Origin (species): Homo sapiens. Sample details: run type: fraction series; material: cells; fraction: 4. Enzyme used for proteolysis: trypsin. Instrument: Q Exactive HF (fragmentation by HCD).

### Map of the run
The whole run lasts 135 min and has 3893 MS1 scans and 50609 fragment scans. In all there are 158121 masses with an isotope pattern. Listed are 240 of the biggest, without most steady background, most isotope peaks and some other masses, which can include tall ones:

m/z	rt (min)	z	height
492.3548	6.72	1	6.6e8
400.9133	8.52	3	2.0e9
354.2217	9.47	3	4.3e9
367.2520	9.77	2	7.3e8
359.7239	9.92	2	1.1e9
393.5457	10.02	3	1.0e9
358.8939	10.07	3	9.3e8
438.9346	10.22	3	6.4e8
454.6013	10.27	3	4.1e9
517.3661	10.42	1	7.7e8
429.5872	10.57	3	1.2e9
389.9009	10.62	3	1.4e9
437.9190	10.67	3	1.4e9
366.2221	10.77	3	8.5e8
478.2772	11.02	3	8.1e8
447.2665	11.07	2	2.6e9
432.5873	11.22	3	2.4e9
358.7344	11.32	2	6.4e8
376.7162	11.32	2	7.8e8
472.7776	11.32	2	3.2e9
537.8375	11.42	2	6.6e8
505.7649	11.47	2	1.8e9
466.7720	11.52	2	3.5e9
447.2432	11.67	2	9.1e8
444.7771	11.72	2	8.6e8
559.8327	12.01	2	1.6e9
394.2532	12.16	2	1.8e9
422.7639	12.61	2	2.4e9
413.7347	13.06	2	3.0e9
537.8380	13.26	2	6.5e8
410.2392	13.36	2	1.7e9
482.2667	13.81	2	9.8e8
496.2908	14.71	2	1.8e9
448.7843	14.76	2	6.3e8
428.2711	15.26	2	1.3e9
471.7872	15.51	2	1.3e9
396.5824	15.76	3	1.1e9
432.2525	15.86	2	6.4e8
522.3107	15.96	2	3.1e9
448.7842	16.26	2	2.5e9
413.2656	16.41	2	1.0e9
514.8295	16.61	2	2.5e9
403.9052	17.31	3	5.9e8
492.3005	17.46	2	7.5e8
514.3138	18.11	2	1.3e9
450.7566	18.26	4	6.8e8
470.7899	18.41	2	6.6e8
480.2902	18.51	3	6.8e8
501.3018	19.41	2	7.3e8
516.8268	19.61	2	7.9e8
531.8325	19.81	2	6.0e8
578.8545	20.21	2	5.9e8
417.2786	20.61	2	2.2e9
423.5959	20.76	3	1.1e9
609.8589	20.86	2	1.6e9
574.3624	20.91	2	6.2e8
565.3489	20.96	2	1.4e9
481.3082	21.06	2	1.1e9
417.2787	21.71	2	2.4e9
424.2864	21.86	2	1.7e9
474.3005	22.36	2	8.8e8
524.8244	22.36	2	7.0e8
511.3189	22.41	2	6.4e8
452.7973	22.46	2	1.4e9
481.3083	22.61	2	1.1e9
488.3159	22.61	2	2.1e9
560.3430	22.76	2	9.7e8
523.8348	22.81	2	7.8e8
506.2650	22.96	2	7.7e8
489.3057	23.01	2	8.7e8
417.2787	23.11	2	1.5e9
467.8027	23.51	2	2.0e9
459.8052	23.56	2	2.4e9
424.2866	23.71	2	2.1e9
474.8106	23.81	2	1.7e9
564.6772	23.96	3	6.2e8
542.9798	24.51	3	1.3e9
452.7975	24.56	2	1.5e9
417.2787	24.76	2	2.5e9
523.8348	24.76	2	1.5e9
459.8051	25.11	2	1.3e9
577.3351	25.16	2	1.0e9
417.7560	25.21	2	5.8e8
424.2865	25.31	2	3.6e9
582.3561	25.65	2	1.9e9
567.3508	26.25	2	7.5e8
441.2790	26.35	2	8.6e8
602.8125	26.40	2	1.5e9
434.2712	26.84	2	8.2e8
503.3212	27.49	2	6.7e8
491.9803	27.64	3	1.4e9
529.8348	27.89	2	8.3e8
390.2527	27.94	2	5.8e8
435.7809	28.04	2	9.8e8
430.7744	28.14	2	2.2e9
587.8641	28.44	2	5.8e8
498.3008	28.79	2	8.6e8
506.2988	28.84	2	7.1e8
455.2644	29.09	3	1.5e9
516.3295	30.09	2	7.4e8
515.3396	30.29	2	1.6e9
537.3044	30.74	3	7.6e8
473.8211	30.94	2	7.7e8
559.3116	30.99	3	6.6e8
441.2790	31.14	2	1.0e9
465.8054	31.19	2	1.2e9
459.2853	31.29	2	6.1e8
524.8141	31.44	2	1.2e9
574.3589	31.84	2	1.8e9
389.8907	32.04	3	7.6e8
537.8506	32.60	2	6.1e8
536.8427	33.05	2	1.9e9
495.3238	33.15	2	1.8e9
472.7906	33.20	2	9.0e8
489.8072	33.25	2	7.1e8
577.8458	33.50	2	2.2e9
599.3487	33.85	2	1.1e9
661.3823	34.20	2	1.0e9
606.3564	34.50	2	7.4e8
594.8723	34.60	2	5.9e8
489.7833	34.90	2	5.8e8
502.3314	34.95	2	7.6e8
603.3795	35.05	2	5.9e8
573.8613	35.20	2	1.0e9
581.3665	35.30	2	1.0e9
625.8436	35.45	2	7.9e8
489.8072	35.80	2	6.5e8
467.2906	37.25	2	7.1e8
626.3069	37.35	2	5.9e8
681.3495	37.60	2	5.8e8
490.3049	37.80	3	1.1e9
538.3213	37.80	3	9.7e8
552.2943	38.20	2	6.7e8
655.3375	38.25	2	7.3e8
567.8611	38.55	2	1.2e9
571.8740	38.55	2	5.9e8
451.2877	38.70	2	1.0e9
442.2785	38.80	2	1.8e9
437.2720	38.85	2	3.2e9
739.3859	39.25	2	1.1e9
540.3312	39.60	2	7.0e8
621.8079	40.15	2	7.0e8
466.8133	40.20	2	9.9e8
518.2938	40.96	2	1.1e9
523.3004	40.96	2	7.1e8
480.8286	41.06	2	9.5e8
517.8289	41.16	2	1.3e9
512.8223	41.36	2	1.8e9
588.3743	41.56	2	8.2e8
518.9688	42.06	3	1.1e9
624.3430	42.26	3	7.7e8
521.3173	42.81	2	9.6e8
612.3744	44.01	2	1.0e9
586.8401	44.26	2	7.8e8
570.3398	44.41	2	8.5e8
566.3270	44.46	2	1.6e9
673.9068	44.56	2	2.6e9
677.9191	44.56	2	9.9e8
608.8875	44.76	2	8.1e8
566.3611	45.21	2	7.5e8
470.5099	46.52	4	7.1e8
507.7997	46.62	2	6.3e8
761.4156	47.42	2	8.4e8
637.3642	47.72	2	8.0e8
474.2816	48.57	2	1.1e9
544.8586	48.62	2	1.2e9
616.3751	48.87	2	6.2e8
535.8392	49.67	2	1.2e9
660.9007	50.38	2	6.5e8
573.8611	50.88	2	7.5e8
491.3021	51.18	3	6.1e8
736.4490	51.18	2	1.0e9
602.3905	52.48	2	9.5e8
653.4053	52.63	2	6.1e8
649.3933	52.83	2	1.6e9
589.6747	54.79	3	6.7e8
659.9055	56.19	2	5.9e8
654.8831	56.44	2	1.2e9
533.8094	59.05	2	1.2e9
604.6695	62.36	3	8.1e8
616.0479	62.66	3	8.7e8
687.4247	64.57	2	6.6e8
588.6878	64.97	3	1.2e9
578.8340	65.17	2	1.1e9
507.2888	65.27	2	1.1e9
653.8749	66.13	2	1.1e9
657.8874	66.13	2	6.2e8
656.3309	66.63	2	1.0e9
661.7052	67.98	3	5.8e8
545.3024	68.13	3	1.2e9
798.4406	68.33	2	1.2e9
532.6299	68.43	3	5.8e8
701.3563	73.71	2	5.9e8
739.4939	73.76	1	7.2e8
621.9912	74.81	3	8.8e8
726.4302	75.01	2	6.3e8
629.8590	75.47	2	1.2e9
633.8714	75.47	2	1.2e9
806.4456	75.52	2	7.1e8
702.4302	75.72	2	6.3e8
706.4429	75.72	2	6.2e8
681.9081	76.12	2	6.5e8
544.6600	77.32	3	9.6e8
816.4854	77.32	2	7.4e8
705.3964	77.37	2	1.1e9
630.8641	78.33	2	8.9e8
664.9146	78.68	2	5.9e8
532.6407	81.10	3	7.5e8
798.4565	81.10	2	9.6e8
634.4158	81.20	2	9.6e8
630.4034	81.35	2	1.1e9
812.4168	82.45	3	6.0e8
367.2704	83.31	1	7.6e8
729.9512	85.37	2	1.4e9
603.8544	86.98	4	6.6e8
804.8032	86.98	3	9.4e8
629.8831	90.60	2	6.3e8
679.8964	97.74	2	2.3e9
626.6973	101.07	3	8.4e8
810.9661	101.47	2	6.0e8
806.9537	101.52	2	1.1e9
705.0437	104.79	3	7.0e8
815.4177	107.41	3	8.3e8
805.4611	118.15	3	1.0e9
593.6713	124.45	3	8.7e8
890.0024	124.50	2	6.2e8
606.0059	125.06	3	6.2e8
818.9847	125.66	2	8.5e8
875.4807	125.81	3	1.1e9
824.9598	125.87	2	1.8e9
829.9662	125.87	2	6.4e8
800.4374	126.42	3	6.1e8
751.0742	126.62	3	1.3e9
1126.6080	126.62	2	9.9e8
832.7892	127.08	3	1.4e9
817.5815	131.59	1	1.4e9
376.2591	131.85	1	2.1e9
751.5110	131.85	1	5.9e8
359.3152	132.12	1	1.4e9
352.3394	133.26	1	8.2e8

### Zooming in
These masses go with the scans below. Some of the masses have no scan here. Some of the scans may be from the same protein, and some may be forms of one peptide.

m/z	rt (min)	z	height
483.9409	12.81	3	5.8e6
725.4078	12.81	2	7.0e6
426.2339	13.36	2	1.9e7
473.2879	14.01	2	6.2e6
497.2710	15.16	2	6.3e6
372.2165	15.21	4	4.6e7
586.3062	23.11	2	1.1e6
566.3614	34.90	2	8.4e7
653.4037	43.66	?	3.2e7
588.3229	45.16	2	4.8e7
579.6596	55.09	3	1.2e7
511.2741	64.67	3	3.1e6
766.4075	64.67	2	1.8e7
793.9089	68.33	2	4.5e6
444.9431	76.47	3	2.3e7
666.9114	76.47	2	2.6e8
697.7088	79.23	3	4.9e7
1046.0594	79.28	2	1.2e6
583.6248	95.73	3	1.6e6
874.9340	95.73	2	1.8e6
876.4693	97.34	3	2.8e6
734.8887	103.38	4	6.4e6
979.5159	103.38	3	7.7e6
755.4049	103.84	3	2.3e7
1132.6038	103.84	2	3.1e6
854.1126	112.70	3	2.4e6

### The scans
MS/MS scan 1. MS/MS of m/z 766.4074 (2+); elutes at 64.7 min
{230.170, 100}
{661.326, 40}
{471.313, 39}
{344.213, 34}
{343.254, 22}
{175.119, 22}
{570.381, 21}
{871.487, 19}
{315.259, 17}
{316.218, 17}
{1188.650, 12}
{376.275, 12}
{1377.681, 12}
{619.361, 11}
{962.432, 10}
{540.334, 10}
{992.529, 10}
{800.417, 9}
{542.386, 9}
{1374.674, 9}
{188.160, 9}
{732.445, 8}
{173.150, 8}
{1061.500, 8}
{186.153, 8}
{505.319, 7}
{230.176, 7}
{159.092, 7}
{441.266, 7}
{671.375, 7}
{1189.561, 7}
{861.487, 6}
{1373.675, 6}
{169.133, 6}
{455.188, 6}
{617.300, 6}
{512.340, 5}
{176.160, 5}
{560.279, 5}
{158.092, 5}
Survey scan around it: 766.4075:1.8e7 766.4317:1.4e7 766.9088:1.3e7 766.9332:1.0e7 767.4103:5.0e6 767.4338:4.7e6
Fragment ions: 175.119 = y1 +R | 560.279 = y5 | 661.326 = y6 +T | 962.432 = y8 +WD | 1061.500 = y9 +V | 1189.561 = y10 +Q | 343.254 = b1 +[TMT6plex]-L | 471.313 = b2 +Q | 570.381 = b3 +V | 871.487 = b5 +WD | 158.092 = y1-NH3 | 315.259 = a1 | 542.386 = a3 | 159.092 = imm. W | 230.170 = cleaved tag
Best match: [TMT6plex]-LQVWDTAGQER
P(correct): 0.99
Looks chimeric with: [TMT6plex]-NPVMELNEK[TMT6plex] [z=2] - 376.275 = y1 | 441.266 = b2 | 505.319 = y2 | 540.334 = b3 | 619.361 = y3 | 671.375 = b4 | 732.445 = y4 | 800.417 = b5 | 861.487 = y5 | 992.529 = y6 | 1188.650 = y8

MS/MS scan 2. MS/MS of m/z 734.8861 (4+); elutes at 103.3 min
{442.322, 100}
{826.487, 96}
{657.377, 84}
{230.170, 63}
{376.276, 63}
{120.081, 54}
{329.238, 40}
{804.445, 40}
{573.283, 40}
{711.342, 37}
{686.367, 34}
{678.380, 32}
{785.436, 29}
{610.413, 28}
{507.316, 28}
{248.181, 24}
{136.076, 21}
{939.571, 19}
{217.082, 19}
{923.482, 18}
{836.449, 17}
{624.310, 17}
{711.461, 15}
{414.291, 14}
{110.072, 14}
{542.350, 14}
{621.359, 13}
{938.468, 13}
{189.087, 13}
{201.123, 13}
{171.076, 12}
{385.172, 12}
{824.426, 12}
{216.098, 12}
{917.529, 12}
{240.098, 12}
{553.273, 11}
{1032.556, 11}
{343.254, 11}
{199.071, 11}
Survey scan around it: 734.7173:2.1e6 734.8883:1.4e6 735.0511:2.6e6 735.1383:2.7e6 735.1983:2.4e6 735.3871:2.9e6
Fragment ions: 376.276 = y1 +K[TMT6plex] | 507.316 = y2 +M | 621.359 = y3 +N | 678.380 = y4 +G | 836.449 = y6 +GT | 923.482 = y7 +S | 329.238 = b1 +[TMT6plex]-V | 442.322 = b2 +I | 610.413 = b4 +PA | 711.461 = b5 +T | 826.487 = b6 +D | 939.571 = b7 +L | 171.076 = int. ST-H2O | 189.087 = int. ST | 199.071 = int. TD-H2O | 201.123 = int. LS | 216.098 = int. ASG | 217.082 = int. TD | 385.172 = int. PATD | 230.170 = cleaved tag
Best match: [TMT6plex]-VIPATDLSEQISTAGTEASGTGNMK[TMT6plex]
P(correct): 0.99

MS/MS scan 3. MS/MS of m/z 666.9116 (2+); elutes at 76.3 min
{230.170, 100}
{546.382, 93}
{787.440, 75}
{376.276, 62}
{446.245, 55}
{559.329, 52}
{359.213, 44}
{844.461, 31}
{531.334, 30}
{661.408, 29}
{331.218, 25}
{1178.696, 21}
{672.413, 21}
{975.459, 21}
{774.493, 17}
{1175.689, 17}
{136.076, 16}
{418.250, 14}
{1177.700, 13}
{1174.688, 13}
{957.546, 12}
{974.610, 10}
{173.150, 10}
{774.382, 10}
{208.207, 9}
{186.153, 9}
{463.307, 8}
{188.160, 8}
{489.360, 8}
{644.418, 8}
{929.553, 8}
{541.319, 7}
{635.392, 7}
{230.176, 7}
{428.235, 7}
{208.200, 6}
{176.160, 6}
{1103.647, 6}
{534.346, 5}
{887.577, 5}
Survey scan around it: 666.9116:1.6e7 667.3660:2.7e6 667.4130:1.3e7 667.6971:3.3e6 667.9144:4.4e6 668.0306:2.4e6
Fragment ions: 376.276 = y1 +K[TMT6plex] | 489.360 = y2 +I | 546.382 = y3 +G | 661.408 = y4 +D | 774.493 = y5 +I | 887.577 = y6 +L | 974.610 = y7 +S | 359.213 = b1 +[TMT6plex]-E | 446.245 = b2 +S | 559.329 = b3 +L | 672.413 = b4 +I | 787.440 = b5 +D | 844.461 = b6 +G | 957.546 = b7 +I | 428.235 = b2-H2O | 541.319 = b3-H2O | 331.218 = a1 | 418.250 = a2 | 531.334 = a3 | 644.418 = a4 | 929.553 = a7 | 230.170 = cleaved tag
Best match: [TMT6plex]-ESLIDGIK[TMT6plex]
P(correct): 0.50
Also possible: [TMT6plex]-ESILDGLK[TMT6plex] (0.50)
Looks chimeric with: [TMT6plex]-INSDDSNLYLTASK[TMT6plex] [z=3] - 463.307 = y2 | 534.346 = y3 | 635.392 = y4 | 774.382 = b5 | 975.459 = b7

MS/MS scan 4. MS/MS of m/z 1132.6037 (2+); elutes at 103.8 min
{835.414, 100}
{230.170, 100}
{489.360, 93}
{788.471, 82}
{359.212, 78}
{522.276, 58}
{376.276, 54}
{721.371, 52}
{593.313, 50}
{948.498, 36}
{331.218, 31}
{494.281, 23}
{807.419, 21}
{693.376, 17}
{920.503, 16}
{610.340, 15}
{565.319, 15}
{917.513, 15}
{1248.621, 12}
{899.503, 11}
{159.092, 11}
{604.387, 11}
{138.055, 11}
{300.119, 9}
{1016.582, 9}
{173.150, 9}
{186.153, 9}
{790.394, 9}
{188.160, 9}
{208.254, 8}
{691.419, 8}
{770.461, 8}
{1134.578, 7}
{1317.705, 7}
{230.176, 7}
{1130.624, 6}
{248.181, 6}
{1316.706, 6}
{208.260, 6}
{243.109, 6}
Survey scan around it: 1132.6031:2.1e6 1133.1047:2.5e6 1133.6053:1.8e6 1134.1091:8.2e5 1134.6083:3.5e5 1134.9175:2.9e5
Fragment ions: 376.276 = y1 +K[TMT6plex] | 489.360 = y2 +L | 604.387 = y3 +D | 691.419 = y4 +S | 788.471 = y5 +P | 917.513 = y6 +E | 1016.582 = y7 +V | 1130.624 = y8 +N | 1316.706 = y9 +W | 359.212 = b1 +[TMT6plex]-E | 522.276 = b2 +Y | 593.313 = b3 +A | 721.371 = b4 +Q | 835.414 = b5 +N | 948.498 = b6 +I | 1134.578 = b7 +W | 1248.621 = b8 +N | 770.461 = y5-H2O | 899.503 = y6-H2O | 331.218 = a1 | 494.281 = a2 | 565.319 = a3 | 693.376 = a4 | 807.419 = a5 | 920.503 = a6 | 243.109 = int. QN | 300.119 = int. PSD | 159.092 = imm. W | 230.170 = cleaved tag | 1317.705 = y9 13C
Best match: [TMT6plex]-EYAQNIWNVEPSDLK[TMT6plex]
P(correct): 0.99

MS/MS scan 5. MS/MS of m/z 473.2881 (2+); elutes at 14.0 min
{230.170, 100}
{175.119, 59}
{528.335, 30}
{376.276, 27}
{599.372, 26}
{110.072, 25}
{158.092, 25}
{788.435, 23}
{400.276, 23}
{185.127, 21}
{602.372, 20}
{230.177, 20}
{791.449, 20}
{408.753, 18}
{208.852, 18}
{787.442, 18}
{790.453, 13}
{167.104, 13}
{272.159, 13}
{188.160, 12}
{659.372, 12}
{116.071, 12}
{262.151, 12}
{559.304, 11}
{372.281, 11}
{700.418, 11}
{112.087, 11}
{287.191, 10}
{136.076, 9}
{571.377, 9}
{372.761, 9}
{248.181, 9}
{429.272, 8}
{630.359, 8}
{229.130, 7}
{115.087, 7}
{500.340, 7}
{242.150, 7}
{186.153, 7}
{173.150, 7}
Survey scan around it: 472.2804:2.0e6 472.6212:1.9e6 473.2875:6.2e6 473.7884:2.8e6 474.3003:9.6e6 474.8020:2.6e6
Fragment ions: 175.119 = y1 +R | 287.191 = b1 +[TMT6plex]-G | 400.276 = b2 +L | 528.335 = b3 +Q | 599.372 = b4 +A | 700.418 = b5 +T | 158.092 = y1-NH3 | 229.130 = y2-NH3 | 372.281 = a2 | 500.340 = a3 | 571.377 = a4 | 112.087 = imm. R-NH3 | 230.170 = cleaved tag
Best match: [TMT6plex]-GLQATAR
P(correct): 0.99

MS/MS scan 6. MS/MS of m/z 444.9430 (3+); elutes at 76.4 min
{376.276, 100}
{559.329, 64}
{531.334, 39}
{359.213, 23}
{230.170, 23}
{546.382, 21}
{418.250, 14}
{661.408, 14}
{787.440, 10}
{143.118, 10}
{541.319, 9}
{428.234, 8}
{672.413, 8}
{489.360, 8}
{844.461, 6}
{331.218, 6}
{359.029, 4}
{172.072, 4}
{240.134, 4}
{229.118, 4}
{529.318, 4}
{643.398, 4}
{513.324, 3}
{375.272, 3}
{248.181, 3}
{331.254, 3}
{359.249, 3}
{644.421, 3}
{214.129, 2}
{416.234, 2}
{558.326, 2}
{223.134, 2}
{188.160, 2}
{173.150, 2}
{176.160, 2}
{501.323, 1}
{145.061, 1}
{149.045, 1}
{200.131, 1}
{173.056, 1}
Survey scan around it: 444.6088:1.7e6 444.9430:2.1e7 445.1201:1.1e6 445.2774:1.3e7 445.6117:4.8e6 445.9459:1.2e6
Fragment ions: 376.276 = y1 +K[TMT6plex] | 489.360 = y2 +I | 546.382 = y3 +G | 661.408 = y4 +D | 359.213 = b1 +[TMT6plex]-E | 559.329 = b3 +SL | 672.413 = b4 +I | 787.440 = b5 +D | 844.461 = b6 +G | 359.249 = y1-NH3 | 643.398 = y4-H2O | 428.234 = b2-H2O | 541.319 = b3-H2O | 331.218 = a1 | 418.250 = a2 | 531.334 = a3 | 644.421 = a4 | 145.061 = int. DG-CO | 173.056 = int. DG | 229.118 = int. ID | 230.170 = cleaved tag
Best match: [TMT6plex]-ESLIDGIK[TMT6plex]
P(correct): 0.50
Also possible: [TMT6plex]-ESILDGLK[TMT6plex] (0.50)

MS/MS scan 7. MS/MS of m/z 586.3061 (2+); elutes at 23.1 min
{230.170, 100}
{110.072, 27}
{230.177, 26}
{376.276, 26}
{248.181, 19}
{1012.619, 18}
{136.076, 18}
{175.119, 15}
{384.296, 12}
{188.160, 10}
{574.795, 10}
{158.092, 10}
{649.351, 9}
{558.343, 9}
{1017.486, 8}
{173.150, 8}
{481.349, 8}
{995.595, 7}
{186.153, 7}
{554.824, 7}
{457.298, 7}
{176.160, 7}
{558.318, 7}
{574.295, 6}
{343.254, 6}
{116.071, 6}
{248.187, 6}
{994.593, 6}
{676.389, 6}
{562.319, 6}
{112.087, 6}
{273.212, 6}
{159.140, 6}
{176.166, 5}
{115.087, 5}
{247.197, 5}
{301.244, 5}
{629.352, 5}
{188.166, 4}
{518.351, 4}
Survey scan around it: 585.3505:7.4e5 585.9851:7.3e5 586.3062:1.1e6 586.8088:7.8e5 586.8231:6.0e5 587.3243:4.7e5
Fragment ions: 175.119 = y1 +R | 562.319 = b3 +[TMT6plex]-QGF | 649.351 = b4 +S | 158.092 = y1-NH3 | 112.087 = imm. R-NH3 | 136.076 = imm. Y | 230.170 = cleaved tag
Best match: [TMT6plex]-QGFSYQGR
P(correct): 0.55

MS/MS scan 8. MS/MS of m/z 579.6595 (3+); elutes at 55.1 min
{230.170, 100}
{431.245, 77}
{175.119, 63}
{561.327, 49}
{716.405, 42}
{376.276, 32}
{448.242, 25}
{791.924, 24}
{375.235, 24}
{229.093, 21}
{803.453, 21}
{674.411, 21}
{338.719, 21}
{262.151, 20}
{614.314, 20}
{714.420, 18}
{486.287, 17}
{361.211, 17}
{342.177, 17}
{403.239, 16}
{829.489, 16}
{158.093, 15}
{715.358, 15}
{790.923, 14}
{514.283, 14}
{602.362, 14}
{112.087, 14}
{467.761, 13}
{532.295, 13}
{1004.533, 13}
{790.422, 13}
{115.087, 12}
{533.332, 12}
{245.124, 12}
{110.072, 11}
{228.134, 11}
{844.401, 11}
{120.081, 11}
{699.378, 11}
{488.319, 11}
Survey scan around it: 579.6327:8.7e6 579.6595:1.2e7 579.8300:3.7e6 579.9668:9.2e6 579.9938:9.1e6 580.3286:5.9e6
Fragment ions: 175.119 = y1 +R | 338.719 = y4(2+) +GSK[TMT6plex] | 403.239 = y5(2+) +E | 467.761 = y6(2+) +E | 361.211 = b1 +[TMT6plex]-M | 448.242 = b2 +S | 561.327 = b3 +L | 674.411 = b4 +I | 803.453 = b5 +E | 158.093 = y1-NH3 | 533.332 = a3 | 112.087 = imm. R-NH3 | 230.170 = cleaved tag
Best match: [TMT6plex]-MSLIEEEGSK[TMT6plex]R
P(correct): 0.98
Looks chimeric with: [TMT6plex]-SGGM[Oxidation]SNELNNIISR [z=3] - 262.151 = y2 | 375.235 = y3 | 431.245 = b3 | 488.319 = y4 | 602.362 = y5 | 716.405 = y6 | 829.489 = y7

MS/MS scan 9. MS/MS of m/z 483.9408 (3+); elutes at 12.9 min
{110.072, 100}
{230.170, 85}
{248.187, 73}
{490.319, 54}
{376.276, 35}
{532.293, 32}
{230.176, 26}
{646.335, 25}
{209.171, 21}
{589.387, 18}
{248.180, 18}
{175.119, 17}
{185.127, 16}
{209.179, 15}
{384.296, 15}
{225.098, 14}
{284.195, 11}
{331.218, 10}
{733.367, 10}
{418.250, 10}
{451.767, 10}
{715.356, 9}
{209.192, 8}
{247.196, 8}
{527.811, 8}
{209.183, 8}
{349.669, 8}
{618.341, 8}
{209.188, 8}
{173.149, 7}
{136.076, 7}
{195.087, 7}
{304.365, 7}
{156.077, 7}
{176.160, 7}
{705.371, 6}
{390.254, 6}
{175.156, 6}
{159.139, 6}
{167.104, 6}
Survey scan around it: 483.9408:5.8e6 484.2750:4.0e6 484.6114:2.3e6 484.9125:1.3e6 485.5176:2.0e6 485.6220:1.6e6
Fragment ions: 376.276 = y1 +K[TMT6plex] | 490.319 = y2 +N | 589.387 = y3 +V | 331.218 = b1 +[TMT6plex]-T | 418.250 = b2 +S | 532.293 = b3 +N | 646.335 = b4 +N | 733.367 = b5 +S | 715.356 = b5-H2O | 390.254 = a2 | 618.341 = a4 | 705.371 = a5 | 230.170 = cleaved tag
Best match: [TMT6plex]-TSNNSQVNK[TMT6plex]
P(correct): 0.99

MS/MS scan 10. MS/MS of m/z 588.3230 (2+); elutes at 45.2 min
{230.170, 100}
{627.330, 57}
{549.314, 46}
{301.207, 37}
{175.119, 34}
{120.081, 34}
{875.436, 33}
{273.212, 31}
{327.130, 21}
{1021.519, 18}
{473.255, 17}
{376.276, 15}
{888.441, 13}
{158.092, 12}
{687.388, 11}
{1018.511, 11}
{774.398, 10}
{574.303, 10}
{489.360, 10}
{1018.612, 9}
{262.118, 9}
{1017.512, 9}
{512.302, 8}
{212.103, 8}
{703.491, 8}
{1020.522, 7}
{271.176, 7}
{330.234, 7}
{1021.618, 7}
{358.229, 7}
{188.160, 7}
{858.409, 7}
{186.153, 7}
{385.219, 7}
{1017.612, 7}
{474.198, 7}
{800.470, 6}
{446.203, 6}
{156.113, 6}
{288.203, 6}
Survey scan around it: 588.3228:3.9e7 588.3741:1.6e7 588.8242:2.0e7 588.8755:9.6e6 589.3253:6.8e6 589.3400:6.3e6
Fragment ions: 175.119 = y1 +R | 288.203 = y2 +L | 549.314 = y4 +FN | 875.436 = y7 +PND | 301.207 = b1 +[TMT6plex]-A | 512.302 = b3 +PN | 627.330 = b4 +D | 774.398 = b5 +F | 888.441 = b6 +N | 158.092 = y1-NH3 | 271.176 = y2-NH3 | 385.219 = y3-NH3 | 858.409 = y7-NH3 | 273.212 = a1 | 212.103 = int. PN | 262.118 = int. FN | 327.130 = int. PND | 474.198 = int. PNDF | 120.081 = imm. F | 230.170 = cleaved tag
Best match: [TMT6plex]-APNDFNLR
P(correct): 0.99

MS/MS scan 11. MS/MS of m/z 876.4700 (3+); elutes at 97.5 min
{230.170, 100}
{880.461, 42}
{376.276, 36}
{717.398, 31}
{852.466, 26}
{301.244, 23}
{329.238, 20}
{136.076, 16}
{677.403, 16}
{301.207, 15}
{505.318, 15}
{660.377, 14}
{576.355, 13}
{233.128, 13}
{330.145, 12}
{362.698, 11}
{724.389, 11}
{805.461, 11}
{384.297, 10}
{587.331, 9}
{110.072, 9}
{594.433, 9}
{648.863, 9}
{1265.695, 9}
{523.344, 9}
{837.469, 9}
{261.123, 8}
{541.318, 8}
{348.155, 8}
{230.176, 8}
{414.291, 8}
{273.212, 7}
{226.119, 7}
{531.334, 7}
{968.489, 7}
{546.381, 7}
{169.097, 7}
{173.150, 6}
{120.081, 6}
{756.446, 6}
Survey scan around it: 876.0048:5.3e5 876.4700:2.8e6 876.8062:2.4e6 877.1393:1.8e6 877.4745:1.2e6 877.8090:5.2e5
Fragment ions: 376.276 = y1 +K[TMT6plex] | 505.318 = y2 +E | 576.355 = y3 +A | 677.403 = y4 +T | 805.461 = y5 +Q | 1265.695 = y9 | 531.334 = b3 +[TMT6plex]-TSL | 660.377 = b4 +E | 717.398 = b5 +G | 880.461 = b6 +Y | 852.466 = a6 | 226.119 = int. PAG | 330.145 = int. PYS-H2O | 348.155 = int. PYS | 136.076 = imm. Y | 230.170 = cleaved tag
Best match: [TMT6plex]-TSLEGYPAGGSLPYSIQTAEK[TMT6plex]
P(correct): 0.99

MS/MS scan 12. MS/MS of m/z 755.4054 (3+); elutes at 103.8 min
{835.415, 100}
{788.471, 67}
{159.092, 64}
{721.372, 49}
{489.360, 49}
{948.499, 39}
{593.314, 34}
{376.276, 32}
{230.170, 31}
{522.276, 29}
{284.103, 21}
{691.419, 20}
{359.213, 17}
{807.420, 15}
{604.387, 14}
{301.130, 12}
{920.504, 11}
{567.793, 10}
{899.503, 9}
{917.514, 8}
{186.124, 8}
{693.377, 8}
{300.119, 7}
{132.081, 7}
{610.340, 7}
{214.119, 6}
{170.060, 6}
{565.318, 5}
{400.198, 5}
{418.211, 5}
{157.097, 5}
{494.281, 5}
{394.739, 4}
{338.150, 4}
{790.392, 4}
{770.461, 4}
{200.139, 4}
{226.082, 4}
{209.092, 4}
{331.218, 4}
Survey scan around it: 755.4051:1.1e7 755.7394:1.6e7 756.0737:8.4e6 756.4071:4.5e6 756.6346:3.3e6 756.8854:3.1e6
Same neutral mass as scan 4, at another charge and at about the same time. Recurring here: scan 4's b5, b6, y1, y2, y3, y4, y5 and y6.
Fragment ions: 376.276 = y1 +K[TMT6plex] | 489.360 = y2 +L | 604.387 = y3 +D | 691.419 = y4 +S | 788.471 = y5 +P | 394.739 = y5(2+) | 917.514 = y6 +E | 359.213 = b1 +[TMT6plex]-E | 522.276 = b2 +Y | 593.314 = b3 +A | 721.372 = b4 +Q | 835.415 = b5 +N | 948.499 = b6 +I | 770.461 = y5-H2O | 899.503 = y6-H2O | 331.218 = a1 | 494.281 = a2 | 565.318 = a3 | 693.377 = a4 | 807.420 = a5 | 920.504 = a6 | 186.124 = int. NV-CO | 214.119 = int. NV | 300.119 = int. PSD | 301.130 = int. WN | 400.198 = int. WNV | 159.092 = imm. W | 230.170 = cleaved tag
Best match: [TMT6plex]-EYAQNIWNVEPSDLK[TMT6plex]
P(correct): 0.99

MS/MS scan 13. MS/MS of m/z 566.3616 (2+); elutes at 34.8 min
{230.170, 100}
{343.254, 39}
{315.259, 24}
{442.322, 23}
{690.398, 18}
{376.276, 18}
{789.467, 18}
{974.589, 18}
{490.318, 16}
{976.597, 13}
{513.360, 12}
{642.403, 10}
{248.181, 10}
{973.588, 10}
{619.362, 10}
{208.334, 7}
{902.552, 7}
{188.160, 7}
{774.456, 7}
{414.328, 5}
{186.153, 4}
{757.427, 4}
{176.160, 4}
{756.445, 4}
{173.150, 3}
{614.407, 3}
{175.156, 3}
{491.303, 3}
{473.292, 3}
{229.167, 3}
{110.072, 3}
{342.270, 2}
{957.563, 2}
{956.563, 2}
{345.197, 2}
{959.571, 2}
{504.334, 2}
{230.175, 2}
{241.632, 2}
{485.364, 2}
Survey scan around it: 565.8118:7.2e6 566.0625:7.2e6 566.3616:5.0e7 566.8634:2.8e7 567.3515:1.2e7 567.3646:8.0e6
Fragment ions: 376.276 = y1 +K[TMT6plex] | 490.318 = y3 +GG | 619.362 = y4 +E | 690.398 = y5 +A | 789.467 = y6 +V | 343.254 = b1 +[TMT6plex]-I | 442.322 = b2 +V | 513.360 = b3 +A | 642.403 = b4 +E | 756.445 = b6 +GG | 473.292 = y3-NH3 | 315.259 = a1 | 414.328 = a2 | 485.364 = a3 | 614.407 = a4 | 230.170 = cleaved tag
Best match: [TMT6plex]-IVAEGGK[TMT6plex]
P(correct): 0.65
Also possible: [TMT6plex]-IVAGEGK[TMT6plex] (0.10)

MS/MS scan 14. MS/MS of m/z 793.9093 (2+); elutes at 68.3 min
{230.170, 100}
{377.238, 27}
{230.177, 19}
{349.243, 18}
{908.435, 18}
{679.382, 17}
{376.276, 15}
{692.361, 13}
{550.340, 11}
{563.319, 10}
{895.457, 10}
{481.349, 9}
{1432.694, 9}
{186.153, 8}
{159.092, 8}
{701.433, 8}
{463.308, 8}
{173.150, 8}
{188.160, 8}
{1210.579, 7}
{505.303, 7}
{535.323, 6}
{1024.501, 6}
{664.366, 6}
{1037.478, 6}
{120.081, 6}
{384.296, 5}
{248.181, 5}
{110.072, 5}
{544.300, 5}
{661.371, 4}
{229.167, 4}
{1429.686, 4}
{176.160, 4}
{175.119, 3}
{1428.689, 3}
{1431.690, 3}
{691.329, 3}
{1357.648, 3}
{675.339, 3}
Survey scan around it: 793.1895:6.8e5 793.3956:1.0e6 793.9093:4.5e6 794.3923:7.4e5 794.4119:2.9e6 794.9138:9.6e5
Fragment ions: 376.276 = y1 +K[TMT6plex] | 463.308 = y2 +S | 550.340 = y3 +S | 679.382 = y4 +E | 895.457 = y6 +TD | 1024.501 = y7 +E | 1210.579 = y8 +W | 377.238 = b1 +[TMT6plex]-F | 563.319 = b2 +W | 692.361 = b3 +E | 908.435 = b5 +TD | 1037.478 = b6 +E | 661.371 = y4-H2O | 349.243 = a1 | 535.323 = a2 | 664.366 = a3 | 120.081 = imm. F | 159.092 = imm. W | 230.170 = cleaved tag
Best match: [TMT6plex]-FWETDESSK[TMT6plex]
P(correct): 0.99

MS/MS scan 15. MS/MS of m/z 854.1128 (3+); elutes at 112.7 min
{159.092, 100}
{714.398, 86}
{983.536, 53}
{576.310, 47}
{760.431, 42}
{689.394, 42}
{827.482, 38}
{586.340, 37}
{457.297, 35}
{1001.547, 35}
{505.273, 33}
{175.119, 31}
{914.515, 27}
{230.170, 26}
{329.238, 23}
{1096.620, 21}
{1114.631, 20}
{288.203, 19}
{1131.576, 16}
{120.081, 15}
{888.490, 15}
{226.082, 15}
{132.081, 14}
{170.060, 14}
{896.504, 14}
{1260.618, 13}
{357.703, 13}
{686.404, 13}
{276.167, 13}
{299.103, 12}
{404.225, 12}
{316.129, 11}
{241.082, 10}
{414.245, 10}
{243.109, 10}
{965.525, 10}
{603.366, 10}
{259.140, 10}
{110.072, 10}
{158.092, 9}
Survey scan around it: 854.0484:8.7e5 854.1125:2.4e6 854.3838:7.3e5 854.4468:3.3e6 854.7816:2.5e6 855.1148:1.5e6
Fragment ions: 175.119 = y1 +R | 276.167 = y2 +T | 404.225 = y3 +Q | 505.273 = y4 +T | 576.310 = y5 +A | 689.394 = y6 +L | 760.431 = y7 +A | 888.490 = y8 +Q | 1131.576 = y10 +EN | 1260.618 = y11 +E | 329.238 = b1 +[TMT6plex]-V | 457.297 = b2 +Q | 586.340 = b3 +E | 714.398 = b4 +Q | 827.482 = b5 +L | 914.515 = b6 +S | 1001.547 = b7 +S | 1114.631 = b8 +L | 158.092 = y1-NH3 | 259.140 = y2-NH3 | 896.504 = b6-H2O | 983.536 = b7-H2O | 1096.620 = b8-H2O | 686.404 = a4 | 243.109 = int. NQ | 316.129 = int. WE | 159.092 = imm. W | 230.170 = cleaved tag
Best match: [TMT6plex]-VQEQLSSLWEENQALATQTR
P(correct): 0.99

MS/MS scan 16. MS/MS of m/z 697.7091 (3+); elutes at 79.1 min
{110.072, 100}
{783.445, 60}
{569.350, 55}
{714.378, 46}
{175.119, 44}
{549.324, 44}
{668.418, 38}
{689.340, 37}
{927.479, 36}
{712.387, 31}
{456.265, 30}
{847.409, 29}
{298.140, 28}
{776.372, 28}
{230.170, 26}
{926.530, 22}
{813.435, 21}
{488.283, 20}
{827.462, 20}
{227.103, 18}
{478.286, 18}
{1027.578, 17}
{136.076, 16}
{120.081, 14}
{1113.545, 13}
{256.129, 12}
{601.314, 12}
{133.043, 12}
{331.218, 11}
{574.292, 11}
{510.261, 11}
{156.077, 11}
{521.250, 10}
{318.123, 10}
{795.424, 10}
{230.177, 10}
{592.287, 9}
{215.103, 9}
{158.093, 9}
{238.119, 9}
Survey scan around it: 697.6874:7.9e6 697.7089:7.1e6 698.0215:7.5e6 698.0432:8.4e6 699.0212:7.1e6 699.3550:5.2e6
Fragment ions: 175.119 = y1 +R | 488.283 = y4 +ALE | 714.378 = y6 +PE | 827.462 = y7 +L | 926.530 = y8 +V | 1027.578 = y9 +T | 331.218 = b1 +[TMT6plex]-T | 478.286 = b2 +F | 549.324 = b3 +A | 712.387 = b4 +Y | 813.435 = b5 +T | 927.479 = b6 +N | 158.093 = y1-NH3 | 795.424 = b5-H2O | 574.292 = b8-H2O(2+) | 227.103 = int. PE | 298.140 = int. PEA | 110.072 = imm. H | 120.081 = imm. F | 136.076 = imm. Y | 230.170 = cleaved tag
Best match: [TMT6plex]-TFAYTNHTVLPEALER
P(correct): 0.99

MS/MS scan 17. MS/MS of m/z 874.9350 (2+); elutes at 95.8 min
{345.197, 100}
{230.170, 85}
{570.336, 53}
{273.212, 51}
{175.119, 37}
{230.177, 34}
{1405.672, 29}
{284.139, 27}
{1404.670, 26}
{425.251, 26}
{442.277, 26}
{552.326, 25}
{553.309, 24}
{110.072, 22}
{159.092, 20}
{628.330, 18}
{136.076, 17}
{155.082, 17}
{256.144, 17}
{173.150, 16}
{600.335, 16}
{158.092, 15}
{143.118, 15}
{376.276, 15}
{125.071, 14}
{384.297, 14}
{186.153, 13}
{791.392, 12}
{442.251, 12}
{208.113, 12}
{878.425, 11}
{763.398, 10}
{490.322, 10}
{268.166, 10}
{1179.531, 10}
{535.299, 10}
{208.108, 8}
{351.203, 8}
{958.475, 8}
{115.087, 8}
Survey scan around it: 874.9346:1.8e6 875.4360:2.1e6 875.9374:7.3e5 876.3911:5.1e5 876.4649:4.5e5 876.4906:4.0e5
Fragment ions: 175.119 = y1 +R | 442.277 = y4 +PGL | 570.336 = y5 +Q | 958.475 = y8 +SWD | 345.197 = b1 +[TMT6plex]-D | 442.251 = b2 +P | 628.330 = b3 +W | 791.392 = b4 +Y | 878.425 = b5 +S | 1179.531 = b7 +WD | 158.092 = y1-NH3 | 425.251 = y4-NH3 | 553.309 = y5-NH3 | 600.335 = a3 | 763.398 = a4 | 155.082 = int. PG | 256.144 = int. PW-CO | 268.166 = int. PGL | 284.139 = int. PW | 136.076 = imm. Y | 159.092 = imm. W | 230.170 = cleaved tag
Best match: [TMT6plex]-DPWYSWDQPGLR
P(correct): 0.99

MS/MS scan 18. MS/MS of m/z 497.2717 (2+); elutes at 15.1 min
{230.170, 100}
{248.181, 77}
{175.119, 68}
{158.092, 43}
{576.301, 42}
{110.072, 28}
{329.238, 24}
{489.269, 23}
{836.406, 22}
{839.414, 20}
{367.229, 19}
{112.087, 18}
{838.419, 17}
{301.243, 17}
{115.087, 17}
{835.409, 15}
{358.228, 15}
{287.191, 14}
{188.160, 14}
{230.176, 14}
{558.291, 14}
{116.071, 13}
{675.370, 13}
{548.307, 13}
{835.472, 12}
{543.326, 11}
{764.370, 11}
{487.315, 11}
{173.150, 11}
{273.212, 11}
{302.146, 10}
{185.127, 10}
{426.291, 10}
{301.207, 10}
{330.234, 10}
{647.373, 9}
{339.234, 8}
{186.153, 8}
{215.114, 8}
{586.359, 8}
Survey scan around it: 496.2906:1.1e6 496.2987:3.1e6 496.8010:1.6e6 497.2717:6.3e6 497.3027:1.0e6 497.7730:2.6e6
Fragment ions: 175.119 = y1 +R | 287.191 = b1 +[TMT6plex]-G | 358.228 = b2 +A | 489.269 = b3 +M | 576.301 = b4 +S | 675.370 = b5 +V | 158.092 = y1-NH3 | 215.114 = y2-NH3 | 302.146 = y3-NH3 | 558.291 = b4-H2O | 330.234 = a2 | 548.307 = a4 | 647.373 = a5 | 112.087 = imm. R-NH3 | 230.170 = cleaved tag
Best match: [TMT6plex]-GAMSVSGR
P(correct): 0.99

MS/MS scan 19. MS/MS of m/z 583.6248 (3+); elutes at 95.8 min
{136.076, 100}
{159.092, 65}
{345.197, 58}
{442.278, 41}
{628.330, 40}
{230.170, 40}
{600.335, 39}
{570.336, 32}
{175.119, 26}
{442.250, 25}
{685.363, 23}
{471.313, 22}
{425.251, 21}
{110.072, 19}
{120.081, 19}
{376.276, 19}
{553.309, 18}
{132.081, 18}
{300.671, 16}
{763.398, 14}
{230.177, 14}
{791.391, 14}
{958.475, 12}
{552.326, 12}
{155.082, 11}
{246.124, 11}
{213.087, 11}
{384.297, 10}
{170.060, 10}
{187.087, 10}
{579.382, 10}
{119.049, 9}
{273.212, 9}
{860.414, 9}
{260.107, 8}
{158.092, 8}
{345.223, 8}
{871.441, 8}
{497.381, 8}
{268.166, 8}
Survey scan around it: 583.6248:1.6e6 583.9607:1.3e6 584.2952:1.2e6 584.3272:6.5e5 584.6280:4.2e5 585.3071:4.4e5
The same neutral mass as scan 17, at another charge and at about the same time. Recurring here: that scan's b1, b2, b3, b4, y1, y4, y5 and y8.
Fragment ions: 175.119 = y1 +R | 345.223 = y3 +GL | 442.278 = y4 +P | 570.336 = y5 +Q | 685.363 = y6 +D | 871.441 = y7 +W | 958.475 = y8 +S | 345.197 = b1 +[TMT6plex]-D | 442.250 = b2 +P | 628.330 = b3 +W | 791.391 = b4 +Y | 158.092 = y1-NH3 | 425.251 = y4-NH3 | 553.309 = y5-NH3 | 860.414 = b5-H2O | 600.335 = a3 | 763.398 = a4 | 155.082 = int. PG | 268.166 = int. PGL | 136.076 = imm. Y | 159.092 = imm. W | 230.170 = cleaved tag
Best match: [TMT6plex]-DPWYSWDQPGLR
P(correct): 0.99

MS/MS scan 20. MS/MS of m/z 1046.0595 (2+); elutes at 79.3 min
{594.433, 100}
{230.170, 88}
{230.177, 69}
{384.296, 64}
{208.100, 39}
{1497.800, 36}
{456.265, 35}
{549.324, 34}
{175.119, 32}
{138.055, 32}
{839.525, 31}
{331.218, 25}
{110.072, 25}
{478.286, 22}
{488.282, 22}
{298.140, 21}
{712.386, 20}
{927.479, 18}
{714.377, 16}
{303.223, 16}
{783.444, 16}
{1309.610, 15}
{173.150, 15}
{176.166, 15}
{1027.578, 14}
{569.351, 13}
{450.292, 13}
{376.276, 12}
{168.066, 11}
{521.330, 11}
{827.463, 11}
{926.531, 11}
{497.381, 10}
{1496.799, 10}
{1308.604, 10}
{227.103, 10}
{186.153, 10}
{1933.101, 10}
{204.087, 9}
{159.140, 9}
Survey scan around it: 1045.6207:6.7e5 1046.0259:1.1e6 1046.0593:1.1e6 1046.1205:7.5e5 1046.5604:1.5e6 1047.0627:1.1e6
Same neutral mass as scan 16, at another charge and at about the same time. Shared peaks include that scan's b4, b6, y1, y4, y6, y7, y8 and y9.
Fragment ions: 175.119 = y1 +R | 488.282 = y4 +ALE | 714.377 = y6 +PE | 827.463 = y7 +L | 926.531 = y8 +V | 1027.578 = y9 +T | 331.218 = b1 +[TMT6plex]-T | 478.286 = b2 +F | 549.324 = b3 +A | 712.386 = b4 +Y | 927.479 = b6 +TN | 303.223 = a1 | 450.292 = a2 | 521.330 = a3 | 298.140 = int. PEA | 110.072 = imm. H | 230.170 = cleaved tag
Best match: [TMT6plex]-TFAYTNHTVLPEALER
P(correct): 0.99

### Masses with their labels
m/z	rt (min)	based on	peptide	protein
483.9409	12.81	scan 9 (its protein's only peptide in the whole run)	[TMT6plex]-TSNNSQVNK[TMT6plex]	SERINC1 (rests on one peptide)
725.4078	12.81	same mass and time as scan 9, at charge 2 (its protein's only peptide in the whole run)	[TMT6plex]-TSNNSQVNK[TMT6plex]	SERINC1 (rests on one peptide)
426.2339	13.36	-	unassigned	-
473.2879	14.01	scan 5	[TMT6plex]-GLQATAR	LAMA5
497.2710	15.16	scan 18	[TMT6plex]-GAMSVSGR	LAMA5
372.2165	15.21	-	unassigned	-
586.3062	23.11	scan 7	[TMT6plex]-QGFSYQGR (uncertain)	NSUN5 (or a close relative), if the peptide is right
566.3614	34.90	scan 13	[TMT6plex]-IVAEGGK[TMT6plex] (uncertain)	-
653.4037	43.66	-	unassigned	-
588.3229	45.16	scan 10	[TMT6plex]-APNDFNLR	PYGL
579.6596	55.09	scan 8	[TMT6plex]-MSLIEEEGSK[TMT6plex]R	PYGL
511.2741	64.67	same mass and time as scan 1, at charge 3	[TMT6plex]-LQVWDTAGQER	RAB13
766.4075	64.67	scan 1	[TMT6plex]-LQVWDTAGQER	RAB13
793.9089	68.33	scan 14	[TMT6plex]-FWETDESSK[TMT6plex]	PUM1
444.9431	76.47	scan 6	[TMT6plex]-ESLIDGIK[TMT6plex] (I or L uncertain)	AHCY (or a close relative)
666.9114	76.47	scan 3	[TMT6plex]-ESLIDGIK[TMT6plex] (I or L uncertain)	AHCY (or a close relative)
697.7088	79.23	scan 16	[TMT6plex]-TFAYTNHTVLPEALER	PYGL
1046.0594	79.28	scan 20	[TMT6plex]-TFAYTNHTVLPEALER	PYGL
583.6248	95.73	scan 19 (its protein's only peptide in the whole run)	[TMT6plex]-DPWYSWDQPGLR	NDUFB8 (rests on one peptide)
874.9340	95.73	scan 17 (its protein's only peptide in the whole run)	[TMT6plex]-DPWYSWDQPGLR	NDUFB8 (rests on one peptide)
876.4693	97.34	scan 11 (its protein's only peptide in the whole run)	[TMT6plex]-TSLEGYPAGGSLPYSIQTAEK[TMT6plex]	TDP1 (rests on one peptide)
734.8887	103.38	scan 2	[TMT6plex]-VIPATDLSEQISTAGTEASGTGNMK[TMT6plex]	PYGL
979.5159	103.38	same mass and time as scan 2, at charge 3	[TMT6plex]-VIPATDLSEQISTAGTEASGTGNMK[TMT6plex]	PYGL
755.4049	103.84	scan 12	[TMT6plex]-EYAQNIWNVEPSDLK[TMT6plex]	PYGL
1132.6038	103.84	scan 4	[TMT6plex]-EYAQNIWNVEPSDLK[TMT6plex]	PYGL
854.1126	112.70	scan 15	[TMT6plex]-VQEQLSSLWEENQALATQTR	LAMA5

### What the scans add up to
- Scans 2, 4, 8, 10, 12, 16 and 20: 5 peptides of Glycogen phosphorylase, liver form (PYGL, P06737). These scans cover residues 249-256, 372-387, 429-439, 657-681 and 820-834 of its 847 residues.
- Scans 5, 15 and 18: 3 peptides of Laminin subunit alpha-5 (LAMA5, O15230). These scans cover residues 938-945, 2352-2371 and 3307-3313 of its 3695 residues.